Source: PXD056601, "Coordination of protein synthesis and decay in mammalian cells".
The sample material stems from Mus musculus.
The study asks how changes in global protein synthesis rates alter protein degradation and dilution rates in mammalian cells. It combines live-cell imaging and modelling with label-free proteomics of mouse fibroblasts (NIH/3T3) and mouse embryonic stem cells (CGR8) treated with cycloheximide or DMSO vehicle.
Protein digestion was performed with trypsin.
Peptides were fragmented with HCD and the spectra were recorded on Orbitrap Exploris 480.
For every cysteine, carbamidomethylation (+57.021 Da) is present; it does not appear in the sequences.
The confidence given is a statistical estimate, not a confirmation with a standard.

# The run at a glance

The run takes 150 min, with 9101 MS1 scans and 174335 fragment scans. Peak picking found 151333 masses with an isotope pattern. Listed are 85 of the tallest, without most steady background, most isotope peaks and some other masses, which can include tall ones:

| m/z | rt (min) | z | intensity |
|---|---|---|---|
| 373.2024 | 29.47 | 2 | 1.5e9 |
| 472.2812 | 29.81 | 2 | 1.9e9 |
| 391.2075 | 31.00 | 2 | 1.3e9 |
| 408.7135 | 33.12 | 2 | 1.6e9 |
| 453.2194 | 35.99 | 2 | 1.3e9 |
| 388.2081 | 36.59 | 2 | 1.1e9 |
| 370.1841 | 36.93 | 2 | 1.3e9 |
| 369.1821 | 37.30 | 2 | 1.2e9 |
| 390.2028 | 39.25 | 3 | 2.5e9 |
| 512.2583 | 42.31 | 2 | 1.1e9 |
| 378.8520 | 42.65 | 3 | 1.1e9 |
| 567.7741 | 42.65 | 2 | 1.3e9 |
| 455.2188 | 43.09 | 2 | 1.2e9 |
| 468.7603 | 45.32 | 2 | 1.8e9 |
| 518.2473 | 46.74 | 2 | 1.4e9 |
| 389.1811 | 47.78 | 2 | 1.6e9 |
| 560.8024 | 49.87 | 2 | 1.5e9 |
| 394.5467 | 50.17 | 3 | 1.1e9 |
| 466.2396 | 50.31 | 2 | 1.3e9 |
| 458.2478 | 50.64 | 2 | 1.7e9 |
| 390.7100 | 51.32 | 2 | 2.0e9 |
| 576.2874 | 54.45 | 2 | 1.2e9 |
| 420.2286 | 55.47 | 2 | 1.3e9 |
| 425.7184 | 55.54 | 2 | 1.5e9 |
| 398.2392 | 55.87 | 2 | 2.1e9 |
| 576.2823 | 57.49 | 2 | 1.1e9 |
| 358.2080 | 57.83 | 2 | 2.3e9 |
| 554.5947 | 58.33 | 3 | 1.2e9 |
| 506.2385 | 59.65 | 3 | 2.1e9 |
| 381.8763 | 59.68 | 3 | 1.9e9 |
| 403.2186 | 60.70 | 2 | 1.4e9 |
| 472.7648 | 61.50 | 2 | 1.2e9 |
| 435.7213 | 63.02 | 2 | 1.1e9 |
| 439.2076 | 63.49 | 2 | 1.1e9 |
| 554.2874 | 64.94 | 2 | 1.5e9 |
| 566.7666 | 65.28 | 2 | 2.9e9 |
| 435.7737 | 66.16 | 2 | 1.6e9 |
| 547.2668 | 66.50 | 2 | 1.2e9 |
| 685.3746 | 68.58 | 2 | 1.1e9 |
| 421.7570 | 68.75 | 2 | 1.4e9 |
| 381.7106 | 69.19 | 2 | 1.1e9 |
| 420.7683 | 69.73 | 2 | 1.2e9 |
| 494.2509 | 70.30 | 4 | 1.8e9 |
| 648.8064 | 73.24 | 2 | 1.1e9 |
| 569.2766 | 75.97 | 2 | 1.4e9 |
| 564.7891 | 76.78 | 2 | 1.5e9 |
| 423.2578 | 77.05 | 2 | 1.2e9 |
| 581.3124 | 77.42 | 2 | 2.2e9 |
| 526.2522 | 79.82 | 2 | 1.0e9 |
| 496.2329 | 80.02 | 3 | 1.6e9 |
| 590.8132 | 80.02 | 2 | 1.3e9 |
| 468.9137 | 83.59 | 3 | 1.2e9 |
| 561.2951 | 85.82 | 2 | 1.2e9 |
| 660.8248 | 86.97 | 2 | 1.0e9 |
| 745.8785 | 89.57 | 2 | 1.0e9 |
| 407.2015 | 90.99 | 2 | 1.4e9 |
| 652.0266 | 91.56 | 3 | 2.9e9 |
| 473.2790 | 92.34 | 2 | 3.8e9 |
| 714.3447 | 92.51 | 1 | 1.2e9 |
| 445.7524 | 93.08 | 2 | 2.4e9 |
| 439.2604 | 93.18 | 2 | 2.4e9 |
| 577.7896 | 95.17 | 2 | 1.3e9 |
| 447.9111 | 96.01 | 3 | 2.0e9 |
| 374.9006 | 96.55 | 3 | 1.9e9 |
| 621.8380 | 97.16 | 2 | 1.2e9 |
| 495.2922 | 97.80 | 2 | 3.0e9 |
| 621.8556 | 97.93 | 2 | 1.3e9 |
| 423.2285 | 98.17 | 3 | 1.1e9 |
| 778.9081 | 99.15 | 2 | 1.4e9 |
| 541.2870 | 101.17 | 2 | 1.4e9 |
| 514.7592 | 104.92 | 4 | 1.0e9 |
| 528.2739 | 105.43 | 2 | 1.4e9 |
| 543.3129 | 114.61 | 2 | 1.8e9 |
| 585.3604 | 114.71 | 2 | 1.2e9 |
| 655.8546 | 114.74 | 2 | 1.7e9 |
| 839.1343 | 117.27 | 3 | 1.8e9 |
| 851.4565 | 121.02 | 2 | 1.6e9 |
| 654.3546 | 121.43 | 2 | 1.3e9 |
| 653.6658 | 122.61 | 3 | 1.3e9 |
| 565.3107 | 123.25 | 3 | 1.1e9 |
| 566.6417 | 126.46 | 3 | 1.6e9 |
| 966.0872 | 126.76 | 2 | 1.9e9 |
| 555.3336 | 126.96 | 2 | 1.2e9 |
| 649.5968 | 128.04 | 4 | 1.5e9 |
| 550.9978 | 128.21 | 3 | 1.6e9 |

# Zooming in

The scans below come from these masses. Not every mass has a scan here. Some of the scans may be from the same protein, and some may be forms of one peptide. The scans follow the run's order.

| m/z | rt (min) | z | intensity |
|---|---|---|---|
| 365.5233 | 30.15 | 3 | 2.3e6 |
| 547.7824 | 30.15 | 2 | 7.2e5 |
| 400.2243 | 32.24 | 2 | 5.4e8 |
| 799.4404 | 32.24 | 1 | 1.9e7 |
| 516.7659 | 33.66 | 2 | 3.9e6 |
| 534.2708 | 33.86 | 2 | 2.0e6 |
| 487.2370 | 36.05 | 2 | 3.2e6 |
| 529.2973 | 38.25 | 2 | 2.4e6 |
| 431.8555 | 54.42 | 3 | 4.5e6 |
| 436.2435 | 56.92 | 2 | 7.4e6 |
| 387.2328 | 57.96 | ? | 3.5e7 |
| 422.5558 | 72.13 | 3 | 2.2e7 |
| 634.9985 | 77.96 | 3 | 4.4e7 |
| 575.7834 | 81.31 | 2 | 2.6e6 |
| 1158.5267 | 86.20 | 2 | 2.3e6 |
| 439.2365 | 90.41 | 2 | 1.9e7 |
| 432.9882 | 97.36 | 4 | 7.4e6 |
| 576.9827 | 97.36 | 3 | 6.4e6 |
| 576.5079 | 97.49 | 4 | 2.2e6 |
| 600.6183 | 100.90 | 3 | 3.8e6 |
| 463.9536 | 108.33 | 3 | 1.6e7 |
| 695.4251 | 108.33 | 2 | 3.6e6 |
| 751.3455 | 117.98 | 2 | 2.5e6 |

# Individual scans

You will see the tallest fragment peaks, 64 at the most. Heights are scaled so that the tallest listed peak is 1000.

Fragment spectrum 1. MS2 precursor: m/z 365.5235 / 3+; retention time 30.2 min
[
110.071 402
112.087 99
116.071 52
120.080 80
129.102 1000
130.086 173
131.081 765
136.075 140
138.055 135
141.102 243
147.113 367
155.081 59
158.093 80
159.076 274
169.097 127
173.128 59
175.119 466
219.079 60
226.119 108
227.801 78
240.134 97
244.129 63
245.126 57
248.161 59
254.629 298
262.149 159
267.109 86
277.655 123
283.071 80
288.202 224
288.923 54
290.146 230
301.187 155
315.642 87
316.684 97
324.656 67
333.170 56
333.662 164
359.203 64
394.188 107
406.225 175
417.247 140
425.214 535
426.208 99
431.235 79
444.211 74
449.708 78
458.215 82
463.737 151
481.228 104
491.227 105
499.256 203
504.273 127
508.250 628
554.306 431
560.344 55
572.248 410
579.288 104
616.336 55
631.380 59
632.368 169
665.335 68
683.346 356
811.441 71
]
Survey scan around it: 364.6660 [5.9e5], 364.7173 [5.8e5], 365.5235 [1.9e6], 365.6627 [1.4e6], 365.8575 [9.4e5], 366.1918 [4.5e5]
Matched peaks: 110.071 immonium H, 112.087 immonium R-17, 141.102 a2, 158.093 y1-17, 169.097 b2, 175.119 y1, 277.655 y4^2, 288.202 y2, 333.170 y5-18^2, 333.662 y5-17^2, 406.225 y6^2, 417.247 y3, 444.211 internal ADKE, 463.737 y7^2, 499.256 y8^2, 554.306 y4, 665.335 y5-18, 683.346 y5, 811.441 y6
Potential peptides: {"PADKEHELR": 0.99}
From: RNA binding motif protein 6 (Rbm6, S4R1W5)

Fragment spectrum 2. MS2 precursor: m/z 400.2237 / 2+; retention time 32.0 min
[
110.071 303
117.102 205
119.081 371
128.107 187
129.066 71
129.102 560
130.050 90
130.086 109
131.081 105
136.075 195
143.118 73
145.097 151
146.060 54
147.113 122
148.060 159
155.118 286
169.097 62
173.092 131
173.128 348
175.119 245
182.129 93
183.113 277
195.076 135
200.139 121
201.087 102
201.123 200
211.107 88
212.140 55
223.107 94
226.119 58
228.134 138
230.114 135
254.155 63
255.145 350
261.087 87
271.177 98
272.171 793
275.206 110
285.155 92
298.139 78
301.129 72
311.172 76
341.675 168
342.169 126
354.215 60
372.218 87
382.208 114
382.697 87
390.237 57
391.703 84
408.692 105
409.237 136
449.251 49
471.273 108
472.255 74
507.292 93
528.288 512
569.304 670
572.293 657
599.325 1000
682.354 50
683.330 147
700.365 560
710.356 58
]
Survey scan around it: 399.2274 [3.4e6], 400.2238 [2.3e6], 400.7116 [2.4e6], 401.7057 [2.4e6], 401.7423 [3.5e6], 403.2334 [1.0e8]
Matched peaks: 173.128 a2, 175.119 y1, 183.113 b2-18, 201.123 b2, 230.114 internal TAG, 255.145 y2-17, 272.171 y2, 311.172 b4-18, 382.208 b5-18, 528.288 y5, 599.325 y6
Potential peptides: {"VTAGAQPR": 0.99}
From: Ubiquitin thioesterase otulin (Otulin, Q3UCV8)

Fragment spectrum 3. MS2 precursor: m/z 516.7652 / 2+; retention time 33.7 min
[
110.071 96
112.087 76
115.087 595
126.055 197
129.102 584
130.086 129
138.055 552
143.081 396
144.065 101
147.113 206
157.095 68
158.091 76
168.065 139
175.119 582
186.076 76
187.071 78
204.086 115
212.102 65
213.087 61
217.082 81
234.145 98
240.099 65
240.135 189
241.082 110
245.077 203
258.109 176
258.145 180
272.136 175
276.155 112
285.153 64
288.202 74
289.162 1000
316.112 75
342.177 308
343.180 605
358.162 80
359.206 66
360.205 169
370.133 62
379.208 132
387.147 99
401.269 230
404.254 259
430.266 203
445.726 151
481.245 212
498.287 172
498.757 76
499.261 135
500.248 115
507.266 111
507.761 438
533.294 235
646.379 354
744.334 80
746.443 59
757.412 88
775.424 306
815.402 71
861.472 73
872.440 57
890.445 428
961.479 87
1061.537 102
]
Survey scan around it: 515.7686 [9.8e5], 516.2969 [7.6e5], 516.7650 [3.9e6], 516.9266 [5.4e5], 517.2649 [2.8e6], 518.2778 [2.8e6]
Matched peaks: 115.087 a2, 129.102 y1-18, 130.086 y1-17, 143.081 b2, 147.113 y1, 240.099 b3-18, 258.109 b3, 258.145 y2-18, 276.155 y2, 316.112 internal ADE, 358.162 internal DEI, 379.208 y6-18^2, 387.147 b4, 404.254 y3, 445.726 y7^2, 481.245 y8^2, 507.761 prec-18^2, 533.294 y4, 646.379 y5, 757.412 y6-18, 775.424 y6, 872.440 y7-18, 890.445 y7, 961.479 y8
Potential peptides: {"AADEIEKEK": 0.99}
From: Ubiquitin thioesterase otulin (Otulin, Q3UCV8)

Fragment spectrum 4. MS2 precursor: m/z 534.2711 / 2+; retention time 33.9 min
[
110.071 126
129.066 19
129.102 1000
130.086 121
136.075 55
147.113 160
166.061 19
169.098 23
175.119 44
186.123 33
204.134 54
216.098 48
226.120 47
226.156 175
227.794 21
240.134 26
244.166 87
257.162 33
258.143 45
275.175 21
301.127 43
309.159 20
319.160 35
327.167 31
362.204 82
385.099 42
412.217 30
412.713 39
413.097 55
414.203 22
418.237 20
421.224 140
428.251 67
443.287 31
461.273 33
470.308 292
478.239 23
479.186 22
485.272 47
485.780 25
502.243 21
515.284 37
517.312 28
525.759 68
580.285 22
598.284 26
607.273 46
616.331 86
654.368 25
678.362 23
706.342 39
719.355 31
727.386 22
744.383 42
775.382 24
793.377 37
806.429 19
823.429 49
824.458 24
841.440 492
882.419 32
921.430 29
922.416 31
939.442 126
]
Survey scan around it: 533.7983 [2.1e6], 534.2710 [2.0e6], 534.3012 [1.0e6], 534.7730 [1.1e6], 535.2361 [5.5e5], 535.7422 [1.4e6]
Matched peaks: 129.102 y1-18, 130.086 y1-17, 136.075 immonium Y, 147.113 y1, 169.098 b2-17, 186.123 b2, 257.162 y2-18, 258.143 y2-17, 275.175 y2, 362.204 y3, 461.273 y4, 525.759 prec-17^2, 607.273 b5, 706.342 b6, 719.355 y6, 793.377 b7, 882.419 y7, 921.430 b8, 922.416 y8-17, 939.442 y8
Potential peptides: {"KGYEEVSQK": 0.99}
From: Ubiquitin thioesterase otulin (Otulin, Q3UCV8)

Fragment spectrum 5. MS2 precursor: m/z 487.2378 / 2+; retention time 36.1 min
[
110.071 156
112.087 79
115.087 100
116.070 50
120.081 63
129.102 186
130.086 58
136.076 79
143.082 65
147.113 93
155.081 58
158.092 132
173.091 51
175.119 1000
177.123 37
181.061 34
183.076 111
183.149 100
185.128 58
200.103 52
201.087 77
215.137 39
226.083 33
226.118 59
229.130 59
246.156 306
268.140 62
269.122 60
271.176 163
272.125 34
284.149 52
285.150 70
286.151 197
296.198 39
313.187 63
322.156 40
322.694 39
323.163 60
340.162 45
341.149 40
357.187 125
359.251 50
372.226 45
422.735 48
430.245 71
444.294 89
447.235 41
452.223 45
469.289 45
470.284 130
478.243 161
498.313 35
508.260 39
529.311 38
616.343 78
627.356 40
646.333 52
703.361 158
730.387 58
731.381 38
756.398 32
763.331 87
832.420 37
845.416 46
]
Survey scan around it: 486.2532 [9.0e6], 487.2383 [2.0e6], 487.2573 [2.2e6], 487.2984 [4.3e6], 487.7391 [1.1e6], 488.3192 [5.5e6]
Matched peaks: 112.087 immonium R-17, 158.092 y1-17, 175.119 y1, 226.083 b2-18, 229.130 y2-17, 246.156 y2, 313.187 internal QLA, 357.187 y6-17^2, 469.289 y4-18, 616.343 y5, 730.387 y6, 845.416 y7
Potential peptides: {"QDNEQLAR": 0.85, "another sequence or form": 0.15}

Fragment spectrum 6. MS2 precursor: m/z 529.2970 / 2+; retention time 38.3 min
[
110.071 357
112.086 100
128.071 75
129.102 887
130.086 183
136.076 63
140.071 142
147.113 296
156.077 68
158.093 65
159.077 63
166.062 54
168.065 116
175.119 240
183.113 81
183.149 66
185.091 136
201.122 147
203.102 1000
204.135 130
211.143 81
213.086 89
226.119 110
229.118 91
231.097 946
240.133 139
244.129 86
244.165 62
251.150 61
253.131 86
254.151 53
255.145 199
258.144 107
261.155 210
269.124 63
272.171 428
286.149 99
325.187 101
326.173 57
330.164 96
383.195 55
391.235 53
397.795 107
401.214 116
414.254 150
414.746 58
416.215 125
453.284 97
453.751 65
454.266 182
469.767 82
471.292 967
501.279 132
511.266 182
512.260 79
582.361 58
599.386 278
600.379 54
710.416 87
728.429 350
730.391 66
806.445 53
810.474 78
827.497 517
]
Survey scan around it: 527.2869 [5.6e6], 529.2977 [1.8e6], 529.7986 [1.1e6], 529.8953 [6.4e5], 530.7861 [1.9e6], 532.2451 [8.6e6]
Matched peaks: 129.102 y1-18, 130.086 y1-17, 147.113 y1, 183.149 internal PL-28, 201.122 internal EV-28, 203.102 a2, 211.143 internal PL, 213.086 b2-18, 229.118 internal EV, 231.097 b2, 240.133 internal EK-18, 244.129 y2-17, 258.144 internal EK, 261.155 y2, 325.187 internal PLN, 330.164 b3, 414.254 y7^2, 453.284 y4-18, 454.266 y4-17, 469.767 y8-18^2, 471.292 y4, 582.361 y5-17, 599.386 y5, 710.416 y6-18, 728.429 y6, 810.474 y7-17, 827.497 y7
Potential peptides: {"TEVEKPLNK": 0.99}
From: Decapping and exoribonuclease protein (Dxo, O70348)

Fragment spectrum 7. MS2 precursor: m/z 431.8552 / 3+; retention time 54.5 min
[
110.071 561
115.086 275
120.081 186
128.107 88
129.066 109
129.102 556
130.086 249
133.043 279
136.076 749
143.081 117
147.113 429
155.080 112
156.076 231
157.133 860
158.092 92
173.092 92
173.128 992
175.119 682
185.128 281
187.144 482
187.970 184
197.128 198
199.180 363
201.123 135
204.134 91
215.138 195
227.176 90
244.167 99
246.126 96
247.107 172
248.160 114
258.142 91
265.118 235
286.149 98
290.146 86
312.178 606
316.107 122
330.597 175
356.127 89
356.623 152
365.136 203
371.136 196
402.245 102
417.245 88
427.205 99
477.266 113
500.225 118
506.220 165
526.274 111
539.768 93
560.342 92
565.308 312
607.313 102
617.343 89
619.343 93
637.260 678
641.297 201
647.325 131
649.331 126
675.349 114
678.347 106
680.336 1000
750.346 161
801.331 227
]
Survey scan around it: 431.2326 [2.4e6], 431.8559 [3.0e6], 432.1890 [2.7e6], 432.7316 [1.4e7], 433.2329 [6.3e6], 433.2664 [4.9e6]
Matched peaks: 110.071 immonium H, 133.043 immonium C(cam), 136.076 immonium Y, 158.092 y1-17, 173.128 a2, 175.119 y1, 201.123 b2, 312.178 y2, 427.205 y3, 526.274 y4, 641.297 y5, 801.331 y6
Potential peptides: {"SIEYCDVDHR": 0.99}
From: RNA binding motif protein 6 (Rbm6, S4R1W5)

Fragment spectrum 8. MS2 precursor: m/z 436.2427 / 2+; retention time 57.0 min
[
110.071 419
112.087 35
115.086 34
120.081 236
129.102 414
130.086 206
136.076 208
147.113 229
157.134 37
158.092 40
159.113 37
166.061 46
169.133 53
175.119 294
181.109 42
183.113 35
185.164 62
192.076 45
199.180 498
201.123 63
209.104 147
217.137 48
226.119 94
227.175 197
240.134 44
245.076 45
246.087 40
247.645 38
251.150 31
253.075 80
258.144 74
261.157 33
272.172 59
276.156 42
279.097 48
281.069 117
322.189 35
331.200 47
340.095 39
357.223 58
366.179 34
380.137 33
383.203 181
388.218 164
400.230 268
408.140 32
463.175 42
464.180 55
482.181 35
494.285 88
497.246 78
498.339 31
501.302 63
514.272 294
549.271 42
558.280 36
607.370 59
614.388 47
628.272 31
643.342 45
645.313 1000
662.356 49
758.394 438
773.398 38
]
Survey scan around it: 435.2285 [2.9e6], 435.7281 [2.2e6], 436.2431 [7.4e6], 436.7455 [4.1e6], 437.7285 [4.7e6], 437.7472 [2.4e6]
Matched peaks: 112.087 immonium R-17, 158.092 y1-17, 175.119 y1, 199.180 a2, 226.119 internal PQ, 227.175 b2, 383.203 y3-17, 400.230 y3, 497.246 y4-17, 514.272 y4, 645.313 y5, 758.394 y6
Potential peptides: {"ILMNPQR": 0.99}
From: Elongation factor G, mitochondrial (Gfm1, Q8K0D5)

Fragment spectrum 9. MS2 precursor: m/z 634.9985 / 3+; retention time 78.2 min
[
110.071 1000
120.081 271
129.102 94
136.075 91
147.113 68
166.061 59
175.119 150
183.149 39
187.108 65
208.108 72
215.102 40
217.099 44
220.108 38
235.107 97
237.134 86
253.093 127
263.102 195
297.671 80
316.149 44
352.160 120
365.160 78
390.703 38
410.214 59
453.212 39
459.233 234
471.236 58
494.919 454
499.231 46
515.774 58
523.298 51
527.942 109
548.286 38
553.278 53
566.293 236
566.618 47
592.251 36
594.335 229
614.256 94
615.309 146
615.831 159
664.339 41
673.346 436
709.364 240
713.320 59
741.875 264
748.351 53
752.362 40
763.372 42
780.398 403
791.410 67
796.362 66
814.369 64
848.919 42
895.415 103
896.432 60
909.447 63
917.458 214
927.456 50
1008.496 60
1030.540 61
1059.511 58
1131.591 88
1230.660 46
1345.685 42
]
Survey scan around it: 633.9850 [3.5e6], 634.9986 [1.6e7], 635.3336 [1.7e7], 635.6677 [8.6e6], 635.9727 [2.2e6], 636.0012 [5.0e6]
Matched peaks: none
Potential peptides: no peptide assigned

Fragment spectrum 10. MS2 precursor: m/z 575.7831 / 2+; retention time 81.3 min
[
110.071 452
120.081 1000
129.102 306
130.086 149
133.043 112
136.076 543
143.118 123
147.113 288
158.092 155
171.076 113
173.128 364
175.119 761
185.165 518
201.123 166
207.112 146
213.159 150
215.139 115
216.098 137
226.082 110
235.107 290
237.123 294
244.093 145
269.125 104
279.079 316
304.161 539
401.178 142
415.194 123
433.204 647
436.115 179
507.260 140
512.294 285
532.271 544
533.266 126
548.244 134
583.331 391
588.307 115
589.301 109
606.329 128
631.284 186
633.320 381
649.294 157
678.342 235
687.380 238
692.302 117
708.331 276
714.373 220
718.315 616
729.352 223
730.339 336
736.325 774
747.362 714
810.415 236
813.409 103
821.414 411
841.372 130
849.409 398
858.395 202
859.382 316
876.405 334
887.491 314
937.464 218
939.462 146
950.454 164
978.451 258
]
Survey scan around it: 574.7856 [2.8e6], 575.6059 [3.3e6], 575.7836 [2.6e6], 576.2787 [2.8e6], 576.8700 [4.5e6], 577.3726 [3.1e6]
Matched peaks: 120.081 immonium F, 129.102 y1-18, 130.086 y1-17, 133.043 immonium C(cam), 147.113 y1, 507.260 y4, 589.301 y5-17, 606.329 y5, 810.415 y7, 939.462 y8
Potential peptides: {"NPEGFVCSLK": 0.90}
From: Decapping and exoribonuclease protein (Dxo, O70348)
Another precursor seems to contribute: ERDFTSLENTVEER, charge 3, m/z 575.61; its peaks: 175.119 y1, 304.161 y2, 401.178 b3, 433.204 y3, 532.271 y4, 548.244 b4, 633.320 y5, 649.294 b5, 736.325 b6, 747.362 y6, 849.409 b7, 876.405 y7, 978.451 b8

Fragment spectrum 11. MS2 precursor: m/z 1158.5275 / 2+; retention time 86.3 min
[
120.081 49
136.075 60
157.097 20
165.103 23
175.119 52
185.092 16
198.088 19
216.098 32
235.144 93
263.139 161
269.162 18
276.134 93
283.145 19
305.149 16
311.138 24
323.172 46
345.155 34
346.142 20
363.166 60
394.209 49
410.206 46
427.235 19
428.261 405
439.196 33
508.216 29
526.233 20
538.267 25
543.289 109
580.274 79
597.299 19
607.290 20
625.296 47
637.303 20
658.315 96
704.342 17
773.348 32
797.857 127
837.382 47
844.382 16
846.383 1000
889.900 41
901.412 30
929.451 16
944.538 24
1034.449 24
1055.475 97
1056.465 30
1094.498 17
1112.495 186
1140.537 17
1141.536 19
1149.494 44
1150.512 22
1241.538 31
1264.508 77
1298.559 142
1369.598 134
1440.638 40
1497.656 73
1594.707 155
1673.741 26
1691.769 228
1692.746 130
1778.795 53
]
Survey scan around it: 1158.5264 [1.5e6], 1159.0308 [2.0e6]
Matched peaks: 120.081 immonium F, 136.075 immonium Y, 157.097 internal SP-28, 175.119 y1, 185.092 internal SP, 198.088 internal QS-18, 216.098 internal QS, 235.144 a2, 263.139 b2, 276.134 internal FQ, 283.145 internal YF-28, 311.138 internal YF, 323.172 internal PPGA, 345.155 internal FQS-18, 363.166 internal FQS, 394.209 internal PPGAA, 410.206 b3, 428.261 y4, 439.196 internal YFQ, 538.267 b4, 543.289 y5, 597.299 a5, 607.290 b5-18, 625.296 b5, 658.315 y6, 704.342 b6-18, 773.348 y7, 797.857 y18^2, 837.382 y19-18^2, 844.382 y8, 846.383 y19^2, 889.900 y20^2, 929.451 b9-18, 1055.475 y11, 1112.495 y12, 1241.538 y13, 1298.559 y14, 1369.598 y15, 1440.638 y16, 1497.656 y17, 1594.707 y18, 1673.741 y19-18, 1691.769 y19, 1778.795 y20
Potential peptides: {"VYFQSPPGAAGEGPGGADDDGPVR": 0.99}
From: Protein phosphatase 1 regulatory subunit 14B (Ppp1r14b, Q62084)

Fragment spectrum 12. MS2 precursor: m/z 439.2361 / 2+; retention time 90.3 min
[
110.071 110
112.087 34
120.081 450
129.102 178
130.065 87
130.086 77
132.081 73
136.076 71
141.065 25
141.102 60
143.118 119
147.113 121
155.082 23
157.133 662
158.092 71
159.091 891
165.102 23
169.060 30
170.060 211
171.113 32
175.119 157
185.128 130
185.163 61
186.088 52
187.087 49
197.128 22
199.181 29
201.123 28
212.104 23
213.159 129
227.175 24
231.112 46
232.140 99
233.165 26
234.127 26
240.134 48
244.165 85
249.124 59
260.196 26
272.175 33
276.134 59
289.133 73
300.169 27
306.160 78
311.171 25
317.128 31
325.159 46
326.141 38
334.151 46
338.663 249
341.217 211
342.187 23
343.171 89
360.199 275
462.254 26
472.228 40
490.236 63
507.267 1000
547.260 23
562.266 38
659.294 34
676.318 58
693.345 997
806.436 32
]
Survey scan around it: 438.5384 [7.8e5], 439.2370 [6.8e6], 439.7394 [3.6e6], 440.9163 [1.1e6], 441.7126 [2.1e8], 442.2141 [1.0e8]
Matched peaks: 112.087 immonium R-17, 120.081 immonium F, 157.133 a2, 158.092 y1-17, 159.091 immonium W, 175.119 y1, 185.128 b2, 186.088 internal QG, 232.140 y2, 272.175 internal LW-28, 276.134 internal FQ, 300.169 internal LW, 338.663 y5-17^2, 342.187 y3-18, 343.171 y3-17, 360.199 y3, 490.236 y4-17, 507.267 y4, 676.318 y5-17, 693.345 y5, 806.436 y6
Potential peptides: {"ALWFQGR": 0.99}
From: Matrin-3 (Matr3, Q8K310)

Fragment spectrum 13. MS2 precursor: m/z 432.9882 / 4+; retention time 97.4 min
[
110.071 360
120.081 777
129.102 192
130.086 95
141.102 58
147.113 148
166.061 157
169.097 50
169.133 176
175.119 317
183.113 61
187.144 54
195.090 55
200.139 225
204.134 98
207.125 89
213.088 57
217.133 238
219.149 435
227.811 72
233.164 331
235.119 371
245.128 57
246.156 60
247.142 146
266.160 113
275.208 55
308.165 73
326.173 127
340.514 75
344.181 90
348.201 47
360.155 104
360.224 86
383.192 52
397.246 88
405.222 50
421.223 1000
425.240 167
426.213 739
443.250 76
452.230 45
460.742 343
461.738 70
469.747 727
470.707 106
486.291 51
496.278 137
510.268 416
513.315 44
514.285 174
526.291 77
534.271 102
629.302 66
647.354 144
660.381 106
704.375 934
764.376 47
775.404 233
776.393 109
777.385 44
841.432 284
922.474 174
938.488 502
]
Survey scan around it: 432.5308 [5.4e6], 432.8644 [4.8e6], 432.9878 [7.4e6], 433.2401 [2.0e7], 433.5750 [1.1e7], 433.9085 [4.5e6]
Matched peaks: 110.071 immonium H, 120.081 immonium F, 129.102 y1-18, 130.086 y1-17, 147.113 y1, 213.088 b2-18, 275.208 y2, 308.165 y7^3, 326.173 b3-18, 340.514 y8^3, 344.181 b3, 360.155 internal PFD, 425.240 b4-18, 443.250 b4, 461.738 y7^2, 486.291 a5, 496.278 b5-18, 510.268 y8^2, 513.315 y4, 514.285 b5, 660.381 y5, 775.404 y6, 922.474 y7
Potential peptides: {"ETIVAPVPFDFTHKK": 0.99}
From: Elongation factor G, mitochondrial (Gfm1, Q8K0D5)
Another precursor seems to contribute: VFIPHGLIMDR, charge 3, m/z 433.24; its peaks: 175.119 y1, 247.142 b2, 534.271 y4, 647.354 y5, 704.375 y6, 841.432 y7, 938.488 y8

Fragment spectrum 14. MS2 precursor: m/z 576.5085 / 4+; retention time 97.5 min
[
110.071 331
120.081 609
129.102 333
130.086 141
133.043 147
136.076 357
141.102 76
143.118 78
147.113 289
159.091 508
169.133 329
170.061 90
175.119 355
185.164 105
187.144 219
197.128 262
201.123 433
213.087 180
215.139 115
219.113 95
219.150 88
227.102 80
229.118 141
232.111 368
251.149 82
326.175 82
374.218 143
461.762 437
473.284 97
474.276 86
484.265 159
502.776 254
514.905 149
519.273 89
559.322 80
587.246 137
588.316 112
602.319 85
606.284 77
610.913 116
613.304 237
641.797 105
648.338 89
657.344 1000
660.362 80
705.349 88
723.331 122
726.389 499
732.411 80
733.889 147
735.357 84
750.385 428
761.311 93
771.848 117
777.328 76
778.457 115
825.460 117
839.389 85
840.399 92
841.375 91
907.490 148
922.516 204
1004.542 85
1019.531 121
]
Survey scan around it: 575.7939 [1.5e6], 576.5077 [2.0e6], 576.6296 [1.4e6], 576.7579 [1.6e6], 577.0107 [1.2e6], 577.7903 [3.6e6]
Matched peaks: 136.076 immonium Y, 175.119 y1, 374.218 y3, 473.284 y4, 587.246 b5, 606.284 y11^2, 641.797 y12^2, 723.331 y13^2, 761.311 b7, 771.848 y14^2, 839.389 b16^2
Potential peptides: {"ADRDESSPYAAMLAAQDVAQR with a potassium ion in place of a proton (+37.956 Da) (unlocalised)": 0.40, "another sequence or form": 0.60}
From: Small ribosomal subunit protein uS11 (Rps14, P62264), if the peptide is right

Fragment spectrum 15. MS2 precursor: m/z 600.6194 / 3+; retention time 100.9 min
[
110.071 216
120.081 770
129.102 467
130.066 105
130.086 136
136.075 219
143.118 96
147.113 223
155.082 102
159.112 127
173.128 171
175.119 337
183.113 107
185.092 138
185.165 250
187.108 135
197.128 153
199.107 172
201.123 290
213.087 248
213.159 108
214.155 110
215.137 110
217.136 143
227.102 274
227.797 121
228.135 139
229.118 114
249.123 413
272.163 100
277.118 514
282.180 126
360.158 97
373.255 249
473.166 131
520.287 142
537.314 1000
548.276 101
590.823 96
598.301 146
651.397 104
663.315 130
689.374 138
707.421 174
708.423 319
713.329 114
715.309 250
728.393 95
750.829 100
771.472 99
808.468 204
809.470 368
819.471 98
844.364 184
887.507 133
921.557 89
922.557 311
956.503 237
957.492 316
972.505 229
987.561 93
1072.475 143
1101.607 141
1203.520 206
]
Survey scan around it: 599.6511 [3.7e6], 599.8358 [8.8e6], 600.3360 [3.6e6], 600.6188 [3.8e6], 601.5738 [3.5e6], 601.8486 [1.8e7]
Matched peaks: 129.102 y1-18, 130.086 y1-17, 136.075 immonium Y, 147.113 y1, 173.128 a2, 183.113 b2-18, 201.123 b2, 282.180 b3-18, 598.301 y4, 713.329 y5, 715.309 y11^2, 750.829 y12^2, 844.364 y6, 1072.475 y8, 1203.520 y9
Potential peptides: {"LSVAPEMDIMDYCKK": 0.99}
From: Ubiquitin thioesterase otulin (Otulin, Q3UCV8)

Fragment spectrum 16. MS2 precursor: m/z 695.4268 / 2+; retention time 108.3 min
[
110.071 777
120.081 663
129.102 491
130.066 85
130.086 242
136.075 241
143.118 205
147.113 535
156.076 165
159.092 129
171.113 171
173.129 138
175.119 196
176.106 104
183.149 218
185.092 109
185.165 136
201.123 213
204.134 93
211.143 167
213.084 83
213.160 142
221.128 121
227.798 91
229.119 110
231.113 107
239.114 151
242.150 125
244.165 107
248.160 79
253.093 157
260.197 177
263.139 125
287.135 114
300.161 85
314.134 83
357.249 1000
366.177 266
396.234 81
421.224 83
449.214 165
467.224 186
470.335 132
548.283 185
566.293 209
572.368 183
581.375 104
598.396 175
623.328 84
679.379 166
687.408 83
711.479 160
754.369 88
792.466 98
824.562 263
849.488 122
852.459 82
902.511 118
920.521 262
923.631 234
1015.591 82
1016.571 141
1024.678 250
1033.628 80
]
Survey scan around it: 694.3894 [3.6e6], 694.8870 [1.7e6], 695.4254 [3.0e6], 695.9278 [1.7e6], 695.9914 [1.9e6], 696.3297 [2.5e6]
Matched peaks: 110.071 immonium H, 129.102 y1-18, 130.086 y1-17, 143.118 internal LG-28, 147.113 y1, 171.113 internal LG, 183.149 internal LP-28, 185.165 internal VL-28, 201.123 a2, 211.143 internal LP, 213.160 internal VL, 229.119 b2, 239.114 internal HT, 242.150 internal LGA, 253.093 internal DH, 260.197 y2, 357.249 y3, 366.177 b3, 449.214 b4-18, 467.224 b4, 470.335 y4, 548.283 b5-18, 566.293 b5, 572.368 y11-18^2, 581.375 y11^2, 598.396 y6, 679.379 b6, 711.479 y7, 792.466 b7, 824.562 y8, 849.488 b8, 902.511 b9-18, 920.521 b9, 923.631 y9, 1015.591 b10-18, 1024.678 y10
Potential peptides: {"IDHTVLLGALPLK": 0.99}
From: Phosphatidylglycerophosphatase and protein-tyrosine phosphatase 1 (Ptpmt1, Q66GT5)

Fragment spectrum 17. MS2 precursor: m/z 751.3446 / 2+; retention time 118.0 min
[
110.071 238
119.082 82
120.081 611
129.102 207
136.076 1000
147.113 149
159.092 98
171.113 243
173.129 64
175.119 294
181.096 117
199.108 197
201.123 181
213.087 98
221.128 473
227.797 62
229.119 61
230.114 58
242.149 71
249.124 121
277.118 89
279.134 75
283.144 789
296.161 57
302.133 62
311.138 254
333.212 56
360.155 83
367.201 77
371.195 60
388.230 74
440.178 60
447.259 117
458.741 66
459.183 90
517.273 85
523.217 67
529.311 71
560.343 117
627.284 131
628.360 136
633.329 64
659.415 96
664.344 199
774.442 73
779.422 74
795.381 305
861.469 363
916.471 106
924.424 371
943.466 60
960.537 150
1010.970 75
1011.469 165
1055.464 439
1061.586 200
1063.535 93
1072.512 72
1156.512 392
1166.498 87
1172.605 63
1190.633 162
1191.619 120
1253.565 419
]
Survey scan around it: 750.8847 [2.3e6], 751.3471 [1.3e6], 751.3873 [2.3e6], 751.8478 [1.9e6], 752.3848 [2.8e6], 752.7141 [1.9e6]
Matched peaks: 120.081 immonium F, 175.119 y1, 221.128 a2, 249.124 b2, 388.230 y3, 517.273 y4, 627.284 y10^2, 664.344 y5, 795.381 y6, 924.424 y7, 1055.464 y8, 1156.512 y9, 1253.565 y10
Potential peptides: {"TFPTMEMFENVR": 0.99}
From: Decapping and exoribonuclease protein (Dxo, O70348)

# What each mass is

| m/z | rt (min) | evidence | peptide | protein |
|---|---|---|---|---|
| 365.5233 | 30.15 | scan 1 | PADKEHELR | Rbm6 |
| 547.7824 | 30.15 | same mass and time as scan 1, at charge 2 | PADKEHELR | Rbm6 |
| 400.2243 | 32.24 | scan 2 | VTAGAQPR | Otulin |
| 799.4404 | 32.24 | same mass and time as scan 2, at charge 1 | VTAGAQPR | Otulin |
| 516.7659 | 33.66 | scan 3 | AADEIEKEK | Otulin |
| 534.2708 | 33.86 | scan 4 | KGYEEVSQK | Otulin |
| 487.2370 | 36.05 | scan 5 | QDNEQLAR | - |
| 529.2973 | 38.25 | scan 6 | TEVEKPLNK | Dxo |
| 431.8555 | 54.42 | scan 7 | SIEYCDVDHR | Rbm6 |
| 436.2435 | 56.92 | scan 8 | ILMNPQR | Gfm1 |
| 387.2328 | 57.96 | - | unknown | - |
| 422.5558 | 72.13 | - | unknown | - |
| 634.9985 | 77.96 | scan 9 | unknown | - |
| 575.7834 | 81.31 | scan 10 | NPEGFVCSLK | Dxo |
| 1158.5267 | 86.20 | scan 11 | VYFQSPPGAAGEGPGGADDDGPVR | Ppp1r14b |
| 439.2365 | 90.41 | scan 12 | ALWFQGR | Matr3 |
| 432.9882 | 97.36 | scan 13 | ETIVAPVPFDFTHKK | Gfm1 |
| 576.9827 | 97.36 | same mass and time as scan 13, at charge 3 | ETIVAPVPFDFTHKK | Gfm1 |
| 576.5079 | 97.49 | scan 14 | ADRDESSPYAAMLAAQDVAQR plus a potassium ion in place of a proton (+37.956 Da), site not determined (only a guess) | Rps14, if the peptide is right |
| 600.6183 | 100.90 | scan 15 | LSVAPEMDIMDYCKK | Otulin |
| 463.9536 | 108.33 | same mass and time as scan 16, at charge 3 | IDHTVLLGALPLK | Ptpmt1 |
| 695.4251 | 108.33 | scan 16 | IDHTVLLGALPLK | Ptpmt1 |
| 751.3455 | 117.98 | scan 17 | TFPTMEMFENVR | Dxo |

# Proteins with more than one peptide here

- Scans 1 and 7: 2 peptides of RNA binding motif protein 6 (Rbm6, S4R1W5). These scans cover residues 403-412 and 594-602 of its 1118 residues.
- Scans 2, 3, 4 and 15: 4 peptides of Ubiquitin thioesterase otulin (Otulin, Q3UCV8). These scans cover residues 35-42, 58-66, 80-94 and 108-116 of its 352 residues.
- Scans 6, 10 and 17: 3 peptides of Decapping and exoribonuclease protein (Dxo, O70348). These scans cover residues 13-21 and 295-316 of its 397 residues.
- Scans 8 and 13: 2 peptides of Elongation factor G, mitochondrial (Gfm1, Q8K0D5). These scans cover residues 341-347 and 527-541 of its 751 residues.